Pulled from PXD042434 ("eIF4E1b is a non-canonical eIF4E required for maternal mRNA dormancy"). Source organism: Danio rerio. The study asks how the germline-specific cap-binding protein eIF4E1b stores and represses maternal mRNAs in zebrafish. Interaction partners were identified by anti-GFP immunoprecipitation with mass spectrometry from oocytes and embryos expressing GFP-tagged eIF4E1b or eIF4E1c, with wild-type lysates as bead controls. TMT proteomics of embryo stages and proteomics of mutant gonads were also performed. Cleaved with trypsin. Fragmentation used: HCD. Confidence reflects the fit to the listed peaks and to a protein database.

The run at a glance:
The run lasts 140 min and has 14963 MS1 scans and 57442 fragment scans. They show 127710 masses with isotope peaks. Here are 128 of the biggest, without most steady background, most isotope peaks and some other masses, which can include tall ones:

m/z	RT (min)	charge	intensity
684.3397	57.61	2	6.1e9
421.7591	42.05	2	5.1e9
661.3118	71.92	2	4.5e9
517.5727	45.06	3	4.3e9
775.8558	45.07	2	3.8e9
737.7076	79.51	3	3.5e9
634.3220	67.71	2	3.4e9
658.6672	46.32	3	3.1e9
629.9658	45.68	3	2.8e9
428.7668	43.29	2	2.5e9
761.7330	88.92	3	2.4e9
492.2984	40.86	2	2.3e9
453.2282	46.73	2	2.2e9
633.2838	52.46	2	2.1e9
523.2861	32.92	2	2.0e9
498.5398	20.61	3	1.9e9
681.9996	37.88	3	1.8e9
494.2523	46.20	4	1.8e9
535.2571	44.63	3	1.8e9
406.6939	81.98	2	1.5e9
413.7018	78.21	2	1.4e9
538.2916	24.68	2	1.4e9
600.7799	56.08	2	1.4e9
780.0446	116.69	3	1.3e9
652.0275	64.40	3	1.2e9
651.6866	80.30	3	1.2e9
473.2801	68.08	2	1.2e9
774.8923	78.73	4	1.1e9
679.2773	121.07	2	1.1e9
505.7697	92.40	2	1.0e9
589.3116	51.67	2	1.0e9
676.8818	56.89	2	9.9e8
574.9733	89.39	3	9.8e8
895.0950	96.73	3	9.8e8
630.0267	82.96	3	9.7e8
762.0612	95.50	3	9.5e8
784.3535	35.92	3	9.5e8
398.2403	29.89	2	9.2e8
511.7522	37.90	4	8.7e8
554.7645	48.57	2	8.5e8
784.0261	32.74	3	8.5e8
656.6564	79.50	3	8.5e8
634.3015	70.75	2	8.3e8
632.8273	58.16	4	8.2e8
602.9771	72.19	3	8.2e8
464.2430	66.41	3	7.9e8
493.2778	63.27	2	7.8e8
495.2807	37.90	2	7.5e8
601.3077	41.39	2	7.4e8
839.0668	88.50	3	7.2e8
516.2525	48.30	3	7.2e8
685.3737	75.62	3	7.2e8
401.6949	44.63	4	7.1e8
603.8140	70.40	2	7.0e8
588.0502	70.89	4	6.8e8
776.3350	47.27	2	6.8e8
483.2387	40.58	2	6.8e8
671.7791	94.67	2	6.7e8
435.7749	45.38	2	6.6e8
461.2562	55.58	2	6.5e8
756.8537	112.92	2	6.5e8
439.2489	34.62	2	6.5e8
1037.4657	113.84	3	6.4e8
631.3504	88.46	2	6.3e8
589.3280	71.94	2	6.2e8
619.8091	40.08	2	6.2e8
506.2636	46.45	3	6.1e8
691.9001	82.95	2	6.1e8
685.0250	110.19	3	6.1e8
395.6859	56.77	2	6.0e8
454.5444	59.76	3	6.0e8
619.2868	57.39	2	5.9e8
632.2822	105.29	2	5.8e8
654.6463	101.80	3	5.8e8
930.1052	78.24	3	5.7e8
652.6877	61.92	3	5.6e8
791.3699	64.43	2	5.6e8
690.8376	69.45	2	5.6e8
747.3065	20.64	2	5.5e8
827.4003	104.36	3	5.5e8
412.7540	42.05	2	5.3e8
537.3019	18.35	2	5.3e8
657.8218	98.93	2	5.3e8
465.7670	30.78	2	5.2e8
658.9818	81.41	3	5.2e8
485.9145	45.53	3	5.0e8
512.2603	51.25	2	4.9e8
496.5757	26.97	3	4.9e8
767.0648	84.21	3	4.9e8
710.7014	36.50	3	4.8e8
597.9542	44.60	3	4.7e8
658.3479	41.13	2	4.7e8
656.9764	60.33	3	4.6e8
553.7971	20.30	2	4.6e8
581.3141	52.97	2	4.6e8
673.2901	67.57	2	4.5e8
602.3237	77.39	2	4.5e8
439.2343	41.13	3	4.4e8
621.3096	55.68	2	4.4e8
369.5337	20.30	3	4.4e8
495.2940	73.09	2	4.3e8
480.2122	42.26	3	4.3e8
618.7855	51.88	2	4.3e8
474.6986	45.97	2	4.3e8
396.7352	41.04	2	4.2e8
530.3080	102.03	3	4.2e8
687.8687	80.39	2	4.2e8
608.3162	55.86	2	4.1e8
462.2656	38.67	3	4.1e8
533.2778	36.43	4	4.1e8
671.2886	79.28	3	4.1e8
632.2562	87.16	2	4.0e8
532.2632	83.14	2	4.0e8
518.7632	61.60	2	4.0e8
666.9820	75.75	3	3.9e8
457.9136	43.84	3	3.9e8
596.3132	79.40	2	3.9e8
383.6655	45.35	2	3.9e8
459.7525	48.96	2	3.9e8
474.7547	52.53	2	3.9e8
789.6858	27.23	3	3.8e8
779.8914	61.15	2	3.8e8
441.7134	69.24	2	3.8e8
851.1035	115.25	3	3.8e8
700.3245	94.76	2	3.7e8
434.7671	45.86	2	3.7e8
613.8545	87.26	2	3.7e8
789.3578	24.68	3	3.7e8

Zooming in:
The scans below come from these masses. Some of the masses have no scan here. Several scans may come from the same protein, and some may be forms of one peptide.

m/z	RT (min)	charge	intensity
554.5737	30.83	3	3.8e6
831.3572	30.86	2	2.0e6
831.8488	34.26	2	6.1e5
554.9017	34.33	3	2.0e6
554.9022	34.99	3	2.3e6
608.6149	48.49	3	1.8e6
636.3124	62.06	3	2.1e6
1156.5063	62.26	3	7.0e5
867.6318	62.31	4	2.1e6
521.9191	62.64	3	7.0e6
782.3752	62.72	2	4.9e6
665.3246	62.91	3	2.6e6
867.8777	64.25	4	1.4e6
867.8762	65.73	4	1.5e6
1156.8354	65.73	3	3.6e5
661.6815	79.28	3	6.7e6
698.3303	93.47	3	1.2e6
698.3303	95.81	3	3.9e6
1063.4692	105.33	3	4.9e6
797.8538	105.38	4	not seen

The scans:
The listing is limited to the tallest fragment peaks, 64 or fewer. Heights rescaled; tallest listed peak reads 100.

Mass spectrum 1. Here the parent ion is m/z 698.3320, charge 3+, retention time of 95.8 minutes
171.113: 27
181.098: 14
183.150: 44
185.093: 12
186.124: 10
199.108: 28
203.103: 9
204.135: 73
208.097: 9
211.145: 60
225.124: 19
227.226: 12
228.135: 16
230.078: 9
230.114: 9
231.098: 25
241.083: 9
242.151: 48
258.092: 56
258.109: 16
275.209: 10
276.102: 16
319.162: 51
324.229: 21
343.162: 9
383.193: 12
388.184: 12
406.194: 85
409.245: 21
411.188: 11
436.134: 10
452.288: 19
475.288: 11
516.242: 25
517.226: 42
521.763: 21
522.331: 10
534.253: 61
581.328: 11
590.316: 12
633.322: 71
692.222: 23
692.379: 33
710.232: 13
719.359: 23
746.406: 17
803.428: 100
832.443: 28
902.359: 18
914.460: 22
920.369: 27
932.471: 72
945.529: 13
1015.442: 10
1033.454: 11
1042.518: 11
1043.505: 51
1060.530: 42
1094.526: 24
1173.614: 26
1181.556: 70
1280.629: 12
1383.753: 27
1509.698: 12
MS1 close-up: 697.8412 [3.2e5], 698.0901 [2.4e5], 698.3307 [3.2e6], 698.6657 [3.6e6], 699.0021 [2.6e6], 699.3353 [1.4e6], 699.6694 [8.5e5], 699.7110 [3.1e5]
Peptide candidates:
- GSMC[+45.9877]SPTPLIQEGLVQSN[+0.9840]GK (prob. 90%)
Protein: Eukaryotic translation initiation factor 4 gamma, 3a (eif4g3a, A0A140LGN9)
Fragment ions: 803.428: y8+, 406.194: y4+, 204.135: y2+, 932.471: y9+, 633.322: y6+, 534.253: y5+, 211.145: PL internal, 258.092: b3-H2O+, 319.162: y3+, 1043.505: y10-NH3+, 242.151: IQ internal, 183.150: PL-CO internal, 1060.530: y10+, 517.226: y5-NH3+, 692.379: y13++, 199.108: PT internal, 171.113: GL internal, 920.369: b9+, 1383.753: y13+, 1173.614: y11+, 516.242: y5-H2O+, 692.222: b7-H2O+, 914.460: y9-H2O+, 521.763: y10-H2O++, 409.245: PTPL internal, 324.229: PLI internal, 452.288: PLIQ internal, 902.359: b9-H2O+, 746.406: y7+, 228.135: VQ internal, 258.109: QE internal, 276.102: b3+, 181.098: PT-H2O internal, 710.232: b7+, 388.184: y4-H2O+, 185.093: SP internal, 383.193: SPTP internal, 581.328: PLIQE internal, 1033.454: b10+, 1042.518: y10-H2O+, 186.124: y2-H2O+, 1015.442: b10-H2O+, 522.331: PTPLI internal, 230.114: QE-CO internal

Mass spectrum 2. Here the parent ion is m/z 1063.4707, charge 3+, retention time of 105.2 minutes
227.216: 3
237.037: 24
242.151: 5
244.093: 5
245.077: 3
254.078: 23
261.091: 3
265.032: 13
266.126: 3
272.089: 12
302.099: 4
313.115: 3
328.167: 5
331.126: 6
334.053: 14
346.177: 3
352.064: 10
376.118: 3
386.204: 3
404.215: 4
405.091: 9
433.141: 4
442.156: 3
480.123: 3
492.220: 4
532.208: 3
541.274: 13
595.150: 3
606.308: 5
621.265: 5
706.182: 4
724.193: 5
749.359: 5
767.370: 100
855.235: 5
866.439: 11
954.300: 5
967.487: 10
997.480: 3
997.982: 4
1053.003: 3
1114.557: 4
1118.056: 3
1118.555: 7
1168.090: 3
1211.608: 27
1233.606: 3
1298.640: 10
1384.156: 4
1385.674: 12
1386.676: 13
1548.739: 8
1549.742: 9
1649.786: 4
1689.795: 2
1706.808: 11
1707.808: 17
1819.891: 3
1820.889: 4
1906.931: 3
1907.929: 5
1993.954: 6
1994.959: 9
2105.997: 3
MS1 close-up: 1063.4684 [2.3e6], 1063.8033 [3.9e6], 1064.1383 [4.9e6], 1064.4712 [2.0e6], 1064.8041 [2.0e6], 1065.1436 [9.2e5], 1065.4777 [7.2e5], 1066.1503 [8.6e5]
Peptide candidates:
- DC[+45.9877]SAGDEMVLQSSLGTYSSPFTVPEHQEK (prob. 90%)
Protein: Eukaryotic translation initiation factor 4 gamma, 3a (eif4g3a, A0A140LGN9)
Fragment ions: 767.370: y6+, 1211.608: y10+, 237.037: a2+, 1707.808: y15+ 13C, 334.053: b3-H2O+, 265.032: b2+, 1386.676: y12+ 13C, 541.274: y4+, 1385.674: y12+, 1706.808: y15+, 866.439: y7+, 1298.640: y11+, 967.487: y8+, 352.064: b3+, 1549.742: y13+ 13C, 1994.959: y18+ 13C, 405.091: b4-H2O+, 1548.739: y13+, 1118.555: y20++ 13C, 331.126: SAGD internal, 1993.954: y18+, 621.265: PEHQE internal, 855.235: b8+, 1907.929: y17+ 13C, 724.193: b7+, 606.308: y10++, 242.151: LQ internal, 244.093: AGD internal, 954.300: b9+, 749.359: y6-H2O+, 328.167: PFT-H2O internal, 1820.889: y16+ 13C, 997.982: y18++ 13C, 302.099: GDE internal, 492.220: PEHQ internal, 404.215: y3+, 706.182: b7-H2O+, 433.141: GDEM internal, 1649.786: y14+, 1114.557: y9+, 376.118: DEM internal, 245.077: DE internal, 480.123: b5+, 1053.003: y19-NH3++, 1906.931: y17+, 346.177: PFT internal, 997.480: y18++, 595.150: b6+, 1118.056: y20++, 1819.891: y16+, 386.204: y3-H2O+, 266.126: HQ internal, 261.091: EM internal

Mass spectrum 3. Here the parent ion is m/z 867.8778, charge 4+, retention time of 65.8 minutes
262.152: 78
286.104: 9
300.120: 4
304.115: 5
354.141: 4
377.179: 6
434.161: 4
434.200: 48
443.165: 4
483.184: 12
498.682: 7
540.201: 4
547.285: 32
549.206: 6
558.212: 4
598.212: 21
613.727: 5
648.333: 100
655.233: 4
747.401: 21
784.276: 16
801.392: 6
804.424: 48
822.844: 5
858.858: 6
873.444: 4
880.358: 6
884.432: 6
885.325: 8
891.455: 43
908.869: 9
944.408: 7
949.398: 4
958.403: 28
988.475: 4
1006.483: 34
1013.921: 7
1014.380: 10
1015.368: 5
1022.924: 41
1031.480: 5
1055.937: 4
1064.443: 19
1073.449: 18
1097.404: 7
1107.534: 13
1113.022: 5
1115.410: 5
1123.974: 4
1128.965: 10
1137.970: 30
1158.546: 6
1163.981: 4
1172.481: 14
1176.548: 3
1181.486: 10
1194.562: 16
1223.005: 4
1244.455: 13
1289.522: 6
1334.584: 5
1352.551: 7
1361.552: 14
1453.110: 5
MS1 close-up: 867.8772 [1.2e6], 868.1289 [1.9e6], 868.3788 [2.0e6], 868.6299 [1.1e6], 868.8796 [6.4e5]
Peptide candidates:
- HSEEN[Deamidated]GETETEPFRNGVETESTDSGVTLGDSR via the M+1 peak (prob. 90%)
Protein: Eukaryotic translation initiation factor 4 gamma, 3a (eif4g3a, A0A140LGN9)
Fragment ions: 648.333: y6+, 262.152: y2+, 434.200: y4+, 804.424: y8+, 891.455: y9+, 1006.483: y10+, 547.285: y5+, 598.212: b5+, 747.401: y7+, 1064.443: b19-NH3++, 784.276: b7+, 1194.562: y12+, 1172.481: b21-NH3++, 1244.455: b11+, 1107.534: y11+, 483.184: b4+, 1128.965: b20-NH3++, 286.104: STD-H2O internal, 885.325: b8+, 1352.551: b25-NH3++, 1013.921: b18-NH3++, 1097.404: b10-H2O+, 498.682: b9-H2O++, 549.206: b10-H2O++, 377.179: y3+, 1115.410: b10+, 613.727: b11-H2O++, 304.115: STD internal, 822.844: b14++, 434.161: b8-H2O++, 1223.005: b22-NH3++, 354.141: b3+, 988.475: y10-H2O+, 558.212: b10++, 655.233: b6+, 443.165: b8++, 949.398: b17-NH3++, 873.444: y9-H2O+, 1176.548: y12-H2O+

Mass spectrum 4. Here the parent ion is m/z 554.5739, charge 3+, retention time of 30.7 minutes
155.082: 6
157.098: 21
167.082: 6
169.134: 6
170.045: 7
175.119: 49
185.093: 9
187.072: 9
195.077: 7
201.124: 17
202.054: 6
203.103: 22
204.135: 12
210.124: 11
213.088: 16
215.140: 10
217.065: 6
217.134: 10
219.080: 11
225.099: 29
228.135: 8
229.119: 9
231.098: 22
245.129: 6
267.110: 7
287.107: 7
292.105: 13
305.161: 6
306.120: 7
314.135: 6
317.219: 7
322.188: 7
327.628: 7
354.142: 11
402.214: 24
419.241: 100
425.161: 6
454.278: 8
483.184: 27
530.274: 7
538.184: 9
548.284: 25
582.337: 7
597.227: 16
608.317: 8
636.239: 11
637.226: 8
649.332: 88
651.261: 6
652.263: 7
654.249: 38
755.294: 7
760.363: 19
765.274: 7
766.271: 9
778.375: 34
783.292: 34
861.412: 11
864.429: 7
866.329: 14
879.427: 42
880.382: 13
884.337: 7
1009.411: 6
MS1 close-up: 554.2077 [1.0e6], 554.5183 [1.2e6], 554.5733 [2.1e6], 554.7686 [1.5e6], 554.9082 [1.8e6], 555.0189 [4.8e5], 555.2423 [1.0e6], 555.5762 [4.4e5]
Peptide candidates:
- HSEENGETETEPFR (prob. 99%)
Protein: Eukaryotic translation initiation factor 4 gamma, 3a (eif4g3a, A0A140LGN9)
Fragment ions: 419.241: y3+, 649.332: y5+, 175.119: y1+, 879.427: y7+, 654.249: b6+, 778.375: y6+, 783.292: b7+, 225.099: b2+, 483.184: b4+, 548.284: y4+, 402.214: y3-NH3+, 231.098: ET internal, 203.103: ET-CO internal, 760.363: y6-H2O+, 213.088: ET-H2O internal, 597.227: b5+, 866.329: b8-H2O+, 636.239: b6-H2O+, 861.412: y7-H2O+, 354.142: b3+, 210.124: y3++, 217.134: PF-CO internal, 187.072: GE internal, 766.271: b7-NH3+, 637.226: b6-NH3+, 755.294: a7+, 327.628: b6++, 322.188: y2+, 884.337: b8+, 530.274: y4-H2O+, 305.161: y2-NH3+, 245.129: PF internal

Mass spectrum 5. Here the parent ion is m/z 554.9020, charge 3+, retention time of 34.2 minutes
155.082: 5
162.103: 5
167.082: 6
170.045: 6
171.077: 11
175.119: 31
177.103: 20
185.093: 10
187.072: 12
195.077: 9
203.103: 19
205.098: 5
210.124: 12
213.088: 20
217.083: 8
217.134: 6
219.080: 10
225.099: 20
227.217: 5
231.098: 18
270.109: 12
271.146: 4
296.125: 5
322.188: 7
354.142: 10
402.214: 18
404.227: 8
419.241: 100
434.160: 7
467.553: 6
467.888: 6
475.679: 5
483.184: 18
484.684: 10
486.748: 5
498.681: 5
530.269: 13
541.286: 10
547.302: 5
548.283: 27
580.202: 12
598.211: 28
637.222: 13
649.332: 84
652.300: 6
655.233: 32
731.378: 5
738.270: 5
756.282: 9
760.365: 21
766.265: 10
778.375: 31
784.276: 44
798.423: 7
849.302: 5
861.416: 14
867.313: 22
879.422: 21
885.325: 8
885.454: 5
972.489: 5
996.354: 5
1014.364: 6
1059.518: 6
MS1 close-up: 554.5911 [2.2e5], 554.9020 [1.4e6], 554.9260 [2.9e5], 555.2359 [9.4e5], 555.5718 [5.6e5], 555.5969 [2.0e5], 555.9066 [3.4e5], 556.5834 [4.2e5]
Against scan 4, the neutral mass is about 0.98 Da heavier. Shared peaks include that scan's y1+, y2+, y3+, y3++, y4+, y5+, y6+ and y7+. Shifted by that mass: that scan's b5+ to 598.211, b6+ to 655.233, b7+ to 784.276, b8+ to 885.325.
Peptide candidates:
- HSEEN[Deamidated]GETETEPFR (prob. 99%)
Protein: Eukaryotic translation initiation factor 4 gamma, 3a (eif4g3a, A0A140LGN9)
Fragment ions: 419.241: y3+, 649.332: y5+, 784.276: b7+, 655.233: b6+, 175.119: y1+, 778.375: y6+, 598.211: b5+, 548.283: y4+, 867.313: b8-H2O+, 760.365: y6-H2O+, 879.422: y7+, 213.088: ET-H2O internal, 225.099: b2+, 203.103: ET-CO internal, 402.214: y3-NH3+, 231.098: ET internal, 483.184: b4+, 861.416: y7-H2O+, 530.269: y4-H2O+, 637.222: b6-H2O+, 210.124: y3++, 187.072: GE internal, 580.202: b5-H2O+, 354.142: b3+, 766.265: b7-H2O+, 756.282: a7+, 217.083: SE internal, 885.325: b8+, 322.188: y2+, 434.160: b8-H2O++, 1014.364: b9+, 996.354: b9-H2O+, 498.681: b9-H2O++

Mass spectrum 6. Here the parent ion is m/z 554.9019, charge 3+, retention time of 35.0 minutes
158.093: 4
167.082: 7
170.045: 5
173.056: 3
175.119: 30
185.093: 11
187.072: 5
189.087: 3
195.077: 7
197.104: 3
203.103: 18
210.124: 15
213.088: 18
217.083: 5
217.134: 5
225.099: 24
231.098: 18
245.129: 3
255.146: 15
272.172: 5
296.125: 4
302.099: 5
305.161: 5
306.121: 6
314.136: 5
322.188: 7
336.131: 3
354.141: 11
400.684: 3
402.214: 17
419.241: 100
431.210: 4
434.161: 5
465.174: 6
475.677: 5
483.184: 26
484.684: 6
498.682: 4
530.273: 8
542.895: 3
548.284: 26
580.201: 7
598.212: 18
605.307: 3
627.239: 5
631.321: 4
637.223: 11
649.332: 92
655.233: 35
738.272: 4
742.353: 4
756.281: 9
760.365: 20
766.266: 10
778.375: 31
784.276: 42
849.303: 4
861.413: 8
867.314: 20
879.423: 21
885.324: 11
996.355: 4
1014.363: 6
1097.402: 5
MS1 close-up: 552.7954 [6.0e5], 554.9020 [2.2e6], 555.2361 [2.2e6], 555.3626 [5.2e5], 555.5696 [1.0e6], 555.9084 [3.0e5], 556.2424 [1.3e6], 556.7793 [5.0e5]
Same precursor as scan 5. Recurring here: scan 5's y1+, y2+, y3+, y3++, y4+, y5+, y6+ and y7+.
Peptide candidates:
- HSEEN[Deamidated]GETETEPFR (prob. 99%)
Protein: Eukaryotic translation initiation factor 4 gamma, 3a (eif4g3a, A0A140LGN9)
Fragment ions: 419.241: y3+, 649.332: y5+, 784.276: b7+, 655.233: b6+, 778.375: y6+, 175.119: y1+, 548.284: y4+, 483.184: b4+, 225.099: b2+, 879.423: y7+, 867.314: b8-H2O+, 760.365: y6-H2O+, 203.103: ET-CO internal, 598.212: b5+, 213.088: ET-H2O internal, 231.098: ET internal, 402.214: y3-NH3+, 210.124: y3++, 637.223: b6-H2O+, 885.324: b8+, 354.141: b3+, 766.266: b7-H2O+, 756.281: a7+, 530.273: y4-H2O+, 861.413: y7-H2O+, 322.188: y2+, 580.201: b5-H2O+, 465.174: b4-H2O+, 1014.363: b9+, 217.134: PF-CO internal, 187.072: GE internal, 302.099: EN[Deamidated]G internal, 217.083: SE internal, 305.161: y2-NH3+, 627.239: a6+, 434.161: b8-H2O++, 1097.402: b10-H2O+, 498.682: b9-H2O++, 431.210: y7-H2O++, 631.321: y5-H2O+, 158.093: y1-NH3+, 996.355: b9-H2O+, 336.131: b3-H2O+, 197.104: a2+, 173.056: N[Deamidated]G internal, 245.129: PF internal, 189.087: SE-CO internal

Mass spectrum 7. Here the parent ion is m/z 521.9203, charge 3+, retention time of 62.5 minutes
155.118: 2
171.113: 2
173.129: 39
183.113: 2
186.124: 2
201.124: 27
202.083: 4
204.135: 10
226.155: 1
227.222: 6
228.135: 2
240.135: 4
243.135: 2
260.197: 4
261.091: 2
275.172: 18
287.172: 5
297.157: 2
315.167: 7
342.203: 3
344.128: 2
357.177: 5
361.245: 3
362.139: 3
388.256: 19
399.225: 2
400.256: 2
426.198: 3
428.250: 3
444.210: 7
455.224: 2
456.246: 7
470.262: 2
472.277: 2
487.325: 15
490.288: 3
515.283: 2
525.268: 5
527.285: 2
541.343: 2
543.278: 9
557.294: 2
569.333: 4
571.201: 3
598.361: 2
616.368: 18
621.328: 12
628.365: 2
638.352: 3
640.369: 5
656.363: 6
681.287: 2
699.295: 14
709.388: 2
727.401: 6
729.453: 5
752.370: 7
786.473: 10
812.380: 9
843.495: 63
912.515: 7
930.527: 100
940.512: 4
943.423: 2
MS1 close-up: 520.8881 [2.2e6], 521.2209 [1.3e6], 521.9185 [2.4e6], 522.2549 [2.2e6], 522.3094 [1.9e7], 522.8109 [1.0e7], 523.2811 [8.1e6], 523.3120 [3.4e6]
Peptide candidates:
- KPNDEDLMMETLK (prob. 90%)
Protein: Eukaryotic translation initiation factor 4 gamma, 3a (eif4g3a, A0A140LGN9)
Fragment ions: 699.295: b6+, 621.328: y5+, 812.380: b7+, 752.370: y6+, 260.197: y2+, 490.288: y4+, 361.245: y3+, 681.287: b6-H2O+, 943.423: b8+, 455.224: b4+, 472.277: y4-H2O+, 226.155: b2+
Probably co-isolated: ISGGLEVLAGK (2+, m/z 522.31): 201.124: b2+, 204.135: y2+, 275.172: y3+, 315.167: b4+, 388.256: y4+, 428.250: b5+, 487.325: y5+, 557.294: b6+, 616.368: y6+, 656.363: b7+, 729.453: y7+, 786.473: y8+, 843.495: y9+, 930.527: y10+

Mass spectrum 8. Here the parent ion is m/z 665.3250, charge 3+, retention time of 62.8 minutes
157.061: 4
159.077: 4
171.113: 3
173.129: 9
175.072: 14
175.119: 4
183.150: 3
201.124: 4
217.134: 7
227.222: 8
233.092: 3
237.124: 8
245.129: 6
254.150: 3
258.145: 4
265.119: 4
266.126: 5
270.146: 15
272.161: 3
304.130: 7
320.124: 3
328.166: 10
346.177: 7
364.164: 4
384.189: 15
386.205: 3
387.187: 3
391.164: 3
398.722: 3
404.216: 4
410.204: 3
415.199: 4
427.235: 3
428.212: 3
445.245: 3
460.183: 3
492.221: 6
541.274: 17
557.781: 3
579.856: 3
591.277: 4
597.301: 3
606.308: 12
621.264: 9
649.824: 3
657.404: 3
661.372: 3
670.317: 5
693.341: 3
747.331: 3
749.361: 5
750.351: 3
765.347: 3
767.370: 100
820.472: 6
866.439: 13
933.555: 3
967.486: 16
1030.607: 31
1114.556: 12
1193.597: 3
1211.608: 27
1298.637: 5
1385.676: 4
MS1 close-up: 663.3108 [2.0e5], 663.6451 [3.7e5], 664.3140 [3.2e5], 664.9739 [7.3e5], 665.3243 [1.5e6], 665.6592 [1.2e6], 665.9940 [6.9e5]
Relative to scan 2, the neutral mass is about 1194.44 Da lighter. Recurring here: scan 2's y6+, y7+, y8+, y9+, y10+, y10++, y11+ and y12+.
Peptide candidates:
- SSLGTYSSPFTVPEHQEK (prob. 99%)
Protein: Eukaryotic translation initiation factor 4 gamma, 3a (eif4g3a, A0A140LGN9)
Fragment ions: 767.370: y6+, 1211.608: y10+, 541.274: y4+, 967.486: y8+, 384.189: y6++, 270.146: b3-H2O+, 175.072: b2+, 866.439: y7+, 606.308: y10++, 1114.556: y9+, 328.166: PFT-H2O internal, 173.129: SL-CO internal, 621.264: PEHQE internal, 237.124: TY-CO internal, 217.134: PF-CO internal, 346.177: PFT internal, 245.129: PF internal, 492.221: PEHQ internal, 749.361: y6-H2O+, 266.126: HQ internal, 1298.637: y11+, 670.317: y5+, 157.061: b2-H2O+, 258.145: y2-H2O+, 1385.676: y12+, 201.124: SL internal, 159.077: GT internal, 591.277: b6-H2O+, 404.216: y3+, 364.164: PEH internal, 265.119: TY internal, 386.205: y3-H2O+, 272.161: LGT internal, 765.347: b8-H2O+, 171.113: LG internal, 750.351: y6-NH3+, 649.824: y11++, 445.245: PFTV internal, 428.212: b5-H2O+, 387.187: y3-NH3+, 254.150: LGT-H2O internal, 557.781: y9++, 693.341: y12++, 597.301: y10-H2O++, 1193.597: y10-H2O+

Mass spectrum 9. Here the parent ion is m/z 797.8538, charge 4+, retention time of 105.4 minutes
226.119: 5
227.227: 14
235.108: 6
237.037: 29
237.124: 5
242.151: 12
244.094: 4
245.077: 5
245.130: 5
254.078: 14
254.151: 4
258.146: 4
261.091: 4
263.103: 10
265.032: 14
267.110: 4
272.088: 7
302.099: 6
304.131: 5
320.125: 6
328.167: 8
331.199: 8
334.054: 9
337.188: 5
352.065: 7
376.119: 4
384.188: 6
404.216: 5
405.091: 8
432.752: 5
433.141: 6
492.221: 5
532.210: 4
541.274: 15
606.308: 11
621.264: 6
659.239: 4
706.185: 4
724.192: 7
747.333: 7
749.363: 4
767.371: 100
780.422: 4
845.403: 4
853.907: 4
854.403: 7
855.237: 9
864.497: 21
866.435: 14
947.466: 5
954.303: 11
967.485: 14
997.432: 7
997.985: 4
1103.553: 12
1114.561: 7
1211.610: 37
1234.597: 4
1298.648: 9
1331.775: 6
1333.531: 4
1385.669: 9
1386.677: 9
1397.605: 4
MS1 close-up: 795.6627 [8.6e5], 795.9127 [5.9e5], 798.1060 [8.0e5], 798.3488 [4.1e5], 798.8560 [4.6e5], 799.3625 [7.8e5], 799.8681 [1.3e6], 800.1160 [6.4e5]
The same neutral mass as scan 2, in a different charge state and at about the same time. Shared peaks include scan 2's y6+, y7+, y8+, y9+, y10+, y10++, y11+ and y12+.
Peptide candidates:
- DC[+45.9877]SAGDEMVLQSSLGTYSSPFTVPEHQEK (prob. 90%)
Protein: Eukaryotic translation initiation factor 4 gamma, 3a (eif4g3a, A0A140LGN9)
Fragment ions: 767.371: y6+, 1211.610: y10+, 237.037: a2+, 541.274: y4+, 967.485: y8+, 265.032: b2+, 866.435: y7+, 242.151: LQ internal, 954.303: b9+, 606.308: y10++, 334.054: b3-H2O+, 1386.677: y12+ 13C, 1385.669: y12+, 855.237: b8+, 1298.648: y11+, 405.091: b4-H2O+, 352.065: b3+, 1114.561: y9+, 724.192: b7+, 854.403: y15++ 13C, 384.188: y6++, 433.141: GDEM internal, 621.264: PEHQE internal, 302.099: GDE internal, 245.077: DE internal, 245.130: PF internal, 492.221: PEHQ internal, 404.216: y3+, 749.363: y6-H2O+, 706.185: b7-H2O+, 376.119: DEM internal, 244.094: AGD internal, 853.907: y15++, 845.403: y15-NH3++, 261.091: EM internal, 267.110: EH internal, 258.146: y2-H2O+

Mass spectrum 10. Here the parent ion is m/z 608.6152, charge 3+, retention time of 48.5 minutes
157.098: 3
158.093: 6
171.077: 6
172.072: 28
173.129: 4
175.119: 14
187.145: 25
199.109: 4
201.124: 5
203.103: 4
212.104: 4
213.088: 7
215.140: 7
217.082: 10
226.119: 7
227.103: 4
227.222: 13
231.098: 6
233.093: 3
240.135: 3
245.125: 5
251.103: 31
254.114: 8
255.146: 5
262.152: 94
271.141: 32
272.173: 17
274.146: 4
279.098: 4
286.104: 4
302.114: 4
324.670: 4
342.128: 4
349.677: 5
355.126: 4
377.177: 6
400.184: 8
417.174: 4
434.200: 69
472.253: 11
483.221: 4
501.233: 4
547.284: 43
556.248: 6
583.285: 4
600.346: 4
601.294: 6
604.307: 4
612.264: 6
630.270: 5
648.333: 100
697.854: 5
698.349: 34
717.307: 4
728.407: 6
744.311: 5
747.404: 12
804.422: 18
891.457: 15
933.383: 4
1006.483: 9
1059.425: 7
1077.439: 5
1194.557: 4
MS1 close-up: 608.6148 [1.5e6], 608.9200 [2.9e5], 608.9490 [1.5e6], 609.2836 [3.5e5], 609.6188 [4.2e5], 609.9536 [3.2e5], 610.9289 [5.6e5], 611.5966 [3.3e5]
Peptide candidates:
- NGVETESTDSGVTLGDSR (prob. 99%)
Protein: Eukaryotic translation initiation factor 4 gamma, 3a (eif4g3a, A0A140LGN9)
Fragment ions: 648.333: y6+, 262.152: y2+, 434.200: y4+, 547.284: y5+, 271.141: b3+, 172.072: b2+, 187.145: TL-CO internal, 804.422: y8+, 891.457: y9+, 175.119: y1+, 747.404: y7+, 217.082: ES internal, 1006.483: y10+, 254.114: b3-NH3+, 400.184: b4+, 213.088: ET-H2O internal, 215.140: TL internal, 1059.425: b11-H2O+, 377.177: y3+, 158.093: y1-NH3+, 612.264: b6-H2O+, 231.098: ET internal, 245.125: y2-NH3+, 630.270: b6+, 201.124: VT internal, 1077.439: b11+, 1194.557: y12+, 417.174: y4-NH3+, 274.146: y5++, 501.233: b5+, 717.307: b7+, 933.383: b9+, 173.129: VT-CO internal, 483.221: b5-H2O+, 324.670: y6++, 203.103: ET-CO internal, 157.098: GV internal

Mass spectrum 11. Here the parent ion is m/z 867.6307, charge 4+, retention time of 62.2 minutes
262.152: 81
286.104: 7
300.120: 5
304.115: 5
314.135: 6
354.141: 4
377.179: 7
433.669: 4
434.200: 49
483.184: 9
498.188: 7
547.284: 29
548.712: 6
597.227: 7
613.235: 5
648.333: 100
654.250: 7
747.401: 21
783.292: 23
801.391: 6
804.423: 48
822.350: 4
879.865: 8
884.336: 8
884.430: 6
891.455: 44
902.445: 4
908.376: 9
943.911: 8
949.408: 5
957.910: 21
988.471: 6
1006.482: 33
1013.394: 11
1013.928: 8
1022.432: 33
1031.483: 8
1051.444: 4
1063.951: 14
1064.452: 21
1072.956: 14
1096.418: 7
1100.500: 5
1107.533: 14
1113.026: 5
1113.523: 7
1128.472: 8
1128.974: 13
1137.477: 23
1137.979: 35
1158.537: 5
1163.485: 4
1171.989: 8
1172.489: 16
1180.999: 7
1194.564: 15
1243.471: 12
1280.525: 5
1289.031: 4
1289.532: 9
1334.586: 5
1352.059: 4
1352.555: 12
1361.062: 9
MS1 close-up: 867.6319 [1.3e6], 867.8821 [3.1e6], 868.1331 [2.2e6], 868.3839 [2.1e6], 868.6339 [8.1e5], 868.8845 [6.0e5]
Relative to scan 10, this peptide measures about 1643.67 Da heavier. Recurring here: scan 10's y4+, y5+, y6+, y7+, y8+, y9+, y10+ and y12+.
Peptide candidates:
- HSEENGETETEPFRN[Deamidated]GVETESTDSGVTLGDSR (prob. 98%)
Protein: Eukaryotic translation initiation factor 4 gamma, 3a (eif4g3a, A0A140LGN9)
Fragment ions: 648.333: y6+, 262.152: y2+, 434.200: y4+, 804.423: y8+, 891.455: y9+, 1137.979: b20++ 13C, 1022.432: b18++, 1006.482: y10+, 547.284: y5+, 1137.477: b20++, 783.292: b7+, 747.401: y7+, 957.910: b17++, 1064.452: b19-NH3++, 1172.489: b21-NH3++, 1194.564: y12+, 1072.956: b19++, 1063.951: b19-H2O++, 1107.533: y11+, 1128.974: b20-NH3++, 1243.471: b11+, 1352.555: b25-NH3++, 1361.062: b25++, 1289.532: b23++ 13C, 908.376: b16++, 483.184: b4+, 1171.989: b21-H2O++, 1013.928: b18-NH3++, 884.336: b8+, 879.865: b15++, 1128.472: b20-H2O++, 1113.523: y21++ 13C, 654.250: b6+, 1180.999: b21++, 498.188: b9-H2O++, 286.104: STD-H2O internal, 1096.418: b10-H2O+, 597.227: b5+, 377.179: y3+, 548.712: b10-H2O++, 988.471: y10-H2O+, 613.235: b11-H2O++, 1113.026: y21++, 1280.525: b23-NH3++, 304.115: STD internal, 1289.031: b23++, 354.141: b3+, 822.350: b14++, 433.669: b8-H2O++, 1352.059: b25-H2O++

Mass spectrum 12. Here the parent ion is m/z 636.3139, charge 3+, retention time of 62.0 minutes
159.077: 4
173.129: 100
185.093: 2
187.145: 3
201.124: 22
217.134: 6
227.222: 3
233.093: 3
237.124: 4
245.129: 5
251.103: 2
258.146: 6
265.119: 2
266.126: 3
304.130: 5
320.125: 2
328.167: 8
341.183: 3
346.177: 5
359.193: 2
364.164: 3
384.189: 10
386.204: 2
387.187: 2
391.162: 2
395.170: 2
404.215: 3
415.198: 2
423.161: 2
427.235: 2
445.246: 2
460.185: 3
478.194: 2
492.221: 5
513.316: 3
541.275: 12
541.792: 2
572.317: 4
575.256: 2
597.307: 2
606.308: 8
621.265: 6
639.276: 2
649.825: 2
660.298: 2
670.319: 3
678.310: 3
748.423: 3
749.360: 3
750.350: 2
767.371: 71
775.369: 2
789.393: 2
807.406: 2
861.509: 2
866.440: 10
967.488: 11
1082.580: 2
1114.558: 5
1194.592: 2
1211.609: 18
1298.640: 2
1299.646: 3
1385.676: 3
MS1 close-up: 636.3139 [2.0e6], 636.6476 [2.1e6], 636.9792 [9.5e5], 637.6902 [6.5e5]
Relative to scan 8, the neutral mass is about 87.03 Da lighter. Recurring here: that scan's y7+, y8+, y9+, y10+, y10++, y11+, y11++ and y12+.
Peptide candidates:
- SLGTYSSPFTVPEHQEK (prob. 99%)
Protein: Eukaryotic translation initiation factor 4 gamma, 3a (eif4g3a, A0A140LGN9)
Fragment ions: 173.129: a2+, 767.371: y6+, 201.124: b2+, 1211.609: y10+, 541.275: y4+, 967.488: y8+, 384.189: y6++, 866.440: y7+, 606.308: y10++, 328.167: PFT-H2O internal, 217.134: PF-CO internal, 621.265: PEHQE internal, 258.146: b3+, 346.177: PFT internal, 245.129: PF internal, 1114.558: y9+, 492.221: PEHQ internal, 159.077: GT internal, 237.124: TY-CO internal, 1385.676: y12+, 1299.646: y11+ 13C, 404.215: y3+, 749.360: y6-H2O+, 341.183: b4-H2O+, 364.164: PEH internal, 670.319: y5+, 678.310: b7-H2O+, 233.093: YS-H2O internal, 266.126: HQ internal, 1298.640: y11+, 649.825: y11++, 386.204: y3-H2O+, 359.193: b4+, 597.307: y10-H2O++, 387.187: y3-NH3+, 750.350: y6-NH3+, 395.170: EHQ internal, 185.093: SP internal, 265.119: TY internal, 1194.592: y10-NH3+, 445.246: PFTV internal, 251.103: YS internal, 775.369: b8-H2O+

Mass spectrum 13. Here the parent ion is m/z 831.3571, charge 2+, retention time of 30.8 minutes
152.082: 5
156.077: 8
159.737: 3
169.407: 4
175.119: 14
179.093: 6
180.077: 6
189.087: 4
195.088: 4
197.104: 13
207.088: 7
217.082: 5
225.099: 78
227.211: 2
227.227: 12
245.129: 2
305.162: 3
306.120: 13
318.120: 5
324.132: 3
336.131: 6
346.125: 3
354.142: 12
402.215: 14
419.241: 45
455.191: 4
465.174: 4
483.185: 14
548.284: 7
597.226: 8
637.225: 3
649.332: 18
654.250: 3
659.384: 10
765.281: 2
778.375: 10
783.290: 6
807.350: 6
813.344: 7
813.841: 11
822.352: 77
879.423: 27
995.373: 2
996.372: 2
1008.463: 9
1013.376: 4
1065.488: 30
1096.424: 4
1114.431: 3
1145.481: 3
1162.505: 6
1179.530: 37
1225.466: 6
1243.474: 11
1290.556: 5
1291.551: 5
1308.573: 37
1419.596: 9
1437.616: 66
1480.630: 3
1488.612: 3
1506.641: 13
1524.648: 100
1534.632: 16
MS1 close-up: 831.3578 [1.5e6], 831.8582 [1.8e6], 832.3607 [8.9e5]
The same neutral mass as scan 4, in a different charge state and at about the same time. The peaks in common include that scan's b6+, b7+, y1+, y3+, y4+, y5+, y6+ and y7+.
Peptide candidates:
- HSEENGETETEPFR (prob. 99%)
Protein: Eukaryotic translation initiation factor 4 gamma, 3a (eif4g3a, A0A140LGN9)
Fragment ions: 1524.648: y13+, 225.099: b2+, 822.352: prec-H2O++, 1437.616: y12+, 419.241: y3+, 1179.530: y10+, 1308.573: y11+, 1065.488: y9+, 879.423: y7+, 649.332: y5+, 175.119: y1+, 483.185: b4+, 402.215: y3-NH3+, 197.104: a2+, 1506.641: y13-H2O+, 354.142: b3+, 1243.474: b11+, 778.375: y6+, 1008.463: y8+, 1419.596: y12-H2O+, 597.226: b5+, 548.284: y4+, 207.088: b2-H2O+, 783.290: b7+, 1225.466: b11-H2O+, 336.131: b3-H2O+, 1162.505: y10-NH3+, 1291.551: y11-NH3+, 1290.556: y11-H2O+, 217.082: SE internal, 455.191: a4+, 1013.376: b9+, 189.087: SE-CO internal, 465.174: b4-H2O+, 1096.424: b10-H2O+, 637.225: b6-NH3+, 1114.431: b10+, 654.250: b6+, 346.125: SEE internal, 305.162: y2-NH3+, 996.372: b9-H2O+ 13C, 765.281: b7-H2O+, 995.373: b9-H2O+, 245.129: PF internal

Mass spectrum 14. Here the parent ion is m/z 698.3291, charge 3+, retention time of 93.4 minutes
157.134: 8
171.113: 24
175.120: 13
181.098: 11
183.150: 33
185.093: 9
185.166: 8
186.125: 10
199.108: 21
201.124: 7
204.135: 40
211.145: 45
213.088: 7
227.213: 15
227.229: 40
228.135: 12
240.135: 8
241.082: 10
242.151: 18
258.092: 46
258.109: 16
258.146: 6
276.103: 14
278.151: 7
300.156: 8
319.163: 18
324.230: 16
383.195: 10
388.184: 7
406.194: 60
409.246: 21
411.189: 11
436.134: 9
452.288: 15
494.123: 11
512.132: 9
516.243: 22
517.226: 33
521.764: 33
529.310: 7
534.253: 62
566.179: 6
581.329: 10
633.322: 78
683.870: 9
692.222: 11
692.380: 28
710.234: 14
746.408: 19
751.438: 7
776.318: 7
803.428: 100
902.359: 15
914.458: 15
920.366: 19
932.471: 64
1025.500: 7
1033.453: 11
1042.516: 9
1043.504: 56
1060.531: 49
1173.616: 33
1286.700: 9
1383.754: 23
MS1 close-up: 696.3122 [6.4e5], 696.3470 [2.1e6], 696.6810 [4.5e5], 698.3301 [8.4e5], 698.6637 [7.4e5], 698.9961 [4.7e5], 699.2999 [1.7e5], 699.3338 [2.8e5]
The same precursor as scan 1, but 2 min earlier. Recurring here: scan 1's y6+, y7+, y8+, y9+, y10+, y11+, y13+ and y13++.
Peptide candidates:
- GSMC[+45.9877]SPTPLIQEGLVQSN[+0.9840]GK (prob. 90%)
Protein: Eukaryotic translation initiation factor 4 gamma, 3a (eif4g3a, A0A140LGN9)
Fragment ions: 803.428: y8+, 633.322: y6+, 932.471: y9+, 534.253: y5+, 406.194: y4+, 1043.504: y10-NH3+, 1060.531: y10+, 258.092: b3-H2O+, 211.145: PL internal, 204.135: y2+, 1173.616: y11+, 521.764: y10-H2O++, 183.150: PL-CO internal, 517.226: y5-NH3+, 692.380: y13++, 171.113: GL internal, 1383.754: y13+, 516.243: y5-H2O+, 199.108: PT internal, 409.246: PTPL internal, 920.366: b9+, 746.408: y7+, 319.163: y3+, 242.151: IQ internal, 324.230: PLI internal, 258.109: QE internal, 452.288: PLIQ internal, 902.359: b9-H2O+, 914.458: y9-H2O+, 276.103: b3+, 710.234: b7+, 228.135: VQ internal, 494.123: b5-H2O+, 692.222: b7-H2O+, 181.098: PT-H2O internal, 1033.453: b10+, 186.125: y2-H2O+, 383.195: SPTP internal, 581.329: PLIQE internal, 185.093: SP internal, 683.870: y13-NH3++, 1042.516: y10-H2O+, 1286.700: y12+, 512.132: b5+, 300.156: EGL internal, 388.184: y4-H2O+

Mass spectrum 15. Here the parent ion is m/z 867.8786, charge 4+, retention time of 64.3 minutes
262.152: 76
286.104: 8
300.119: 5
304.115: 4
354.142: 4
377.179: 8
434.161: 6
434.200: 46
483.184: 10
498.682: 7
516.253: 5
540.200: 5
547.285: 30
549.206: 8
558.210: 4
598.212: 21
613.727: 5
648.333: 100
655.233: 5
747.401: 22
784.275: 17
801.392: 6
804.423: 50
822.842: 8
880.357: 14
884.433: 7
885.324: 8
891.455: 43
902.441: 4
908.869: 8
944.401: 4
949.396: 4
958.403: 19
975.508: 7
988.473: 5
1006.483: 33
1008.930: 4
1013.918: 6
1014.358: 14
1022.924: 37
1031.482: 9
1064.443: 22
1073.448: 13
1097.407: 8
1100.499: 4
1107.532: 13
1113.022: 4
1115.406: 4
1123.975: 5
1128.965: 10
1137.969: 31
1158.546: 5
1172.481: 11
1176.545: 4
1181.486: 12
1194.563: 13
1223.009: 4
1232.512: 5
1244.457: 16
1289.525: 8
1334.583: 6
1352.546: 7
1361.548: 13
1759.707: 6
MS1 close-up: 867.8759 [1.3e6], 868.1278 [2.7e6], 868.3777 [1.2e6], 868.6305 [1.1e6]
Peptide candidates:
- HSEEN[Deamidated]GETETEPFRNGVETESTDSGVTLGDSR via the M+1 peak (prob. 90%)
Protein: Eukaryotic translation initiation factor 4 gamma, 3a (eif4g3a, A0A140LGN9)
Fragment ions: 648.333: y6+, 262.152: y2+, 804.423: y8+, 434.200: y4+, 891.455: y9+, 1006.483: y10+, 547.285: y5+, 747.401: y7+, 1064.443: b19-NH3++, 598.212: b5+, 784.275: b7+, 1244.457: b11+, 1014.358: b9+, 1107.532: y11+, 1194.563: y12+, 1172.481: b21-NH3++, 1128.965: b20-NH3++, 483.184: b4+, 822.842: b14++, 885.324: b8+, 377.179: y3+, 286.104: STD-H2O internal, 549.206: b10-H2O++, 1097.407: b10-H2O+, 1352.546: b25-NH3++, 498.682: b9-H2O++, 1013.918: b18-NH3++, 434.161: b8-H2O++, 613.727: b11-H2O++, 988.473: y10-H2O+, 655.233: b6+, 558.210: b10++, 354.142: b3+, 1115.406: b10+, 1176.545: y12-H2O+, 304.115: STD internal, 1223.009: b22-NH3++, 949.396: b17-NH3++

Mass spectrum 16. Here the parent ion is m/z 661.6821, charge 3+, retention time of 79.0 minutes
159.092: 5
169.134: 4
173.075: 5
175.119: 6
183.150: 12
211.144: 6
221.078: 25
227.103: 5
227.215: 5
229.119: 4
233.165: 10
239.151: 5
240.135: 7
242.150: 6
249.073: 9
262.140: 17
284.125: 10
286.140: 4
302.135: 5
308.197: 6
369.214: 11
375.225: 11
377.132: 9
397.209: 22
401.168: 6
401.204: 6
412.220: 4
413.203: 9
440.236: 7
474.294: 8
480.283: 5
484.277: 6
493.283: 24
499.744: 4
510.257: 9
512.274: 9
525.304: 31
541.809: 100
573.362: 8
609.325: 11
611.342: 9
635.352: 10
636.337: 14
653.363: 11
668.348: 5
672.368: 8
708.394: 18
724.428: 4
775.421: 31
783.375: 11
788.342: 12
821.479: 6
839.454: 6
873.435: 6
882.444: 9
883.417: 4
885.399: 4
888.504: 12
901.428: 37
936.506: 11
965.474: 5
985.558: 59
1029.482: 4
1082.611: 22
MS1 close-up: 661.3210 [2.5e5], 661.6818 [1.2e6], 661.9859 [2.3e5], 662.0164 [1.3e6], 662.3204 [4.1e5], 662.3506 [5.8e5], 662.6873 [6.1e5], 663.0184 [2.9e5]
Peptide candidates:
- C[+45.9877]VQKPEGLPPISDVVLDK (prob. 90%)
Protein: Eukaryotic translation initiation factor 4 gamma, 3a (eif4g3a, A0A140LGN9)
Fragment ions: 541.809: y10++, 985.558: y9+, 901.428: b8+, 775.421: y7+, 221.078: a2+, 493.283: y9++, 1082.611: y10+, 397.209: PEGL internal, 262.140: y2+, 183.150: LP-CO internal, 788.342: b7+, 888.504: y8+, 375.225: y3+, 609.325: PPISDV internal, 284.125: PEG internal, 249.073: b2+, 611.342: PISDVV internal, 510.257: PPISD internal, 512.274: PISDV internal, 413.203: PISD internal, 377.132: b3+, 474.294: y4+, 573.362: y5+, 308.197: LPP internal, 873.435: a8+, 211.144: LP internal, 484.277: y9-H2O++, 401.204: SDVV internal, 302.135: SDV internal, 227.103: PE internal, 883.417: b8-H2O+, 412.220: KPEG internal, 229.119: LD internal, 499.744: b9++

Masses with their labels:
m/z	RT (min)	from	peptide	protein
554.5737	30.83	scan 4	HSEENGETETEPFR	eif4g3a
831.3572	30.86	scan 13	HSEENGETETEPFR	eif4g3a
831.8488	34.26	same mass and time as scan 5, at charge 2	HSEEN[Deamidated]GETETEPFR	eif4g3a
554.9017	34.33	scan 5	HSEEN[Deamidated]GETETEPFR	eif4g3a
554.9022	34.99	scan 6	HSEEN[Deamidated]GETETEPFR	eif4g3a
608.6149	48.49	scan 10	NGVETESTDSGVTLGDSR	eif4g3a
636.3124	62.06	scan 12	SLGTYSSPFTVPEHQEK	eif4g3a
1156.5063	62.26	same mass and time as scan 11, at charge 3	HSEENGETETEPFRN[Deamidated]GVETESTDSGVTLGDSR	eif4g3a
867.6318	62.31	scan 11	HSEENGETETEPFRN[Deamidated]GVETESTDSGVTLGDSR	eif4g3a
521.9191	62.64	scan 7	KPNDEDLMMETLK	eif4g3a
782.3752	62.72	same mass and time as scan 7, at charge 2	KPNDEDLMMETLK	eif4g3a
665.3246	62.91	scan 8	SSLGTYSSPFTVPEHQEK	eif4g3a
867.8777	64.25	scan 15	HSEEN[Deamidated]GETETEPFRNGVETESTDSGVTLGDSR via the M+1 peak	eif4g3a
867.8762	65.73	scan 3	HSEEN[Deamidated]GETETEPFRNGVETESTDSGVTLGDSR via the M+1 peak	eif4g3a
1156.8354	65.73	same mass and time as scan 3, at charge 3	HSEEN[Deamidated]GETETEPFRNGVETESTDSGVTLGDSR via the M+1 peak	eif4g3a
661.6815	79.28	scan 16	C[+45.9877]VQKPEGLPPISDVVLDK	eif4g3a
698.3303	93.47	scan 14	GSMC[+45.9877]SPTPLIQEGLVQSN[+0.9840]GK	eif4g3a
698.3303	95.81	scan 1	GSMC[+45.9877]SPTPLIQEGLVQSN[+0.9840]GK	eif4g3a
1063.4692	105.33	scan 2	DC[+45.9877]SAGDEMVLQSSLGTYSSPFTVPEHQEK	eif4g3a
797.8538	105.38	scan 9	DC[+45.9877]SAGDEMVLQSSLGTYSSPFTVPEHQEK	eif4g3a

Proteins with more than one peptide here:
- Scans 1, 2, 3, 4, 5, 6, 7, 8, 9, 10, 11, 12, 13, 14, 15 and 16: 9 peptides of Eukaryotic translation initiation factor 4 gamma, 3a (eif4g3a, A0A140LGN9). These scans cover residues 645-657, 667-747 and 764-781 of its 1711 residues.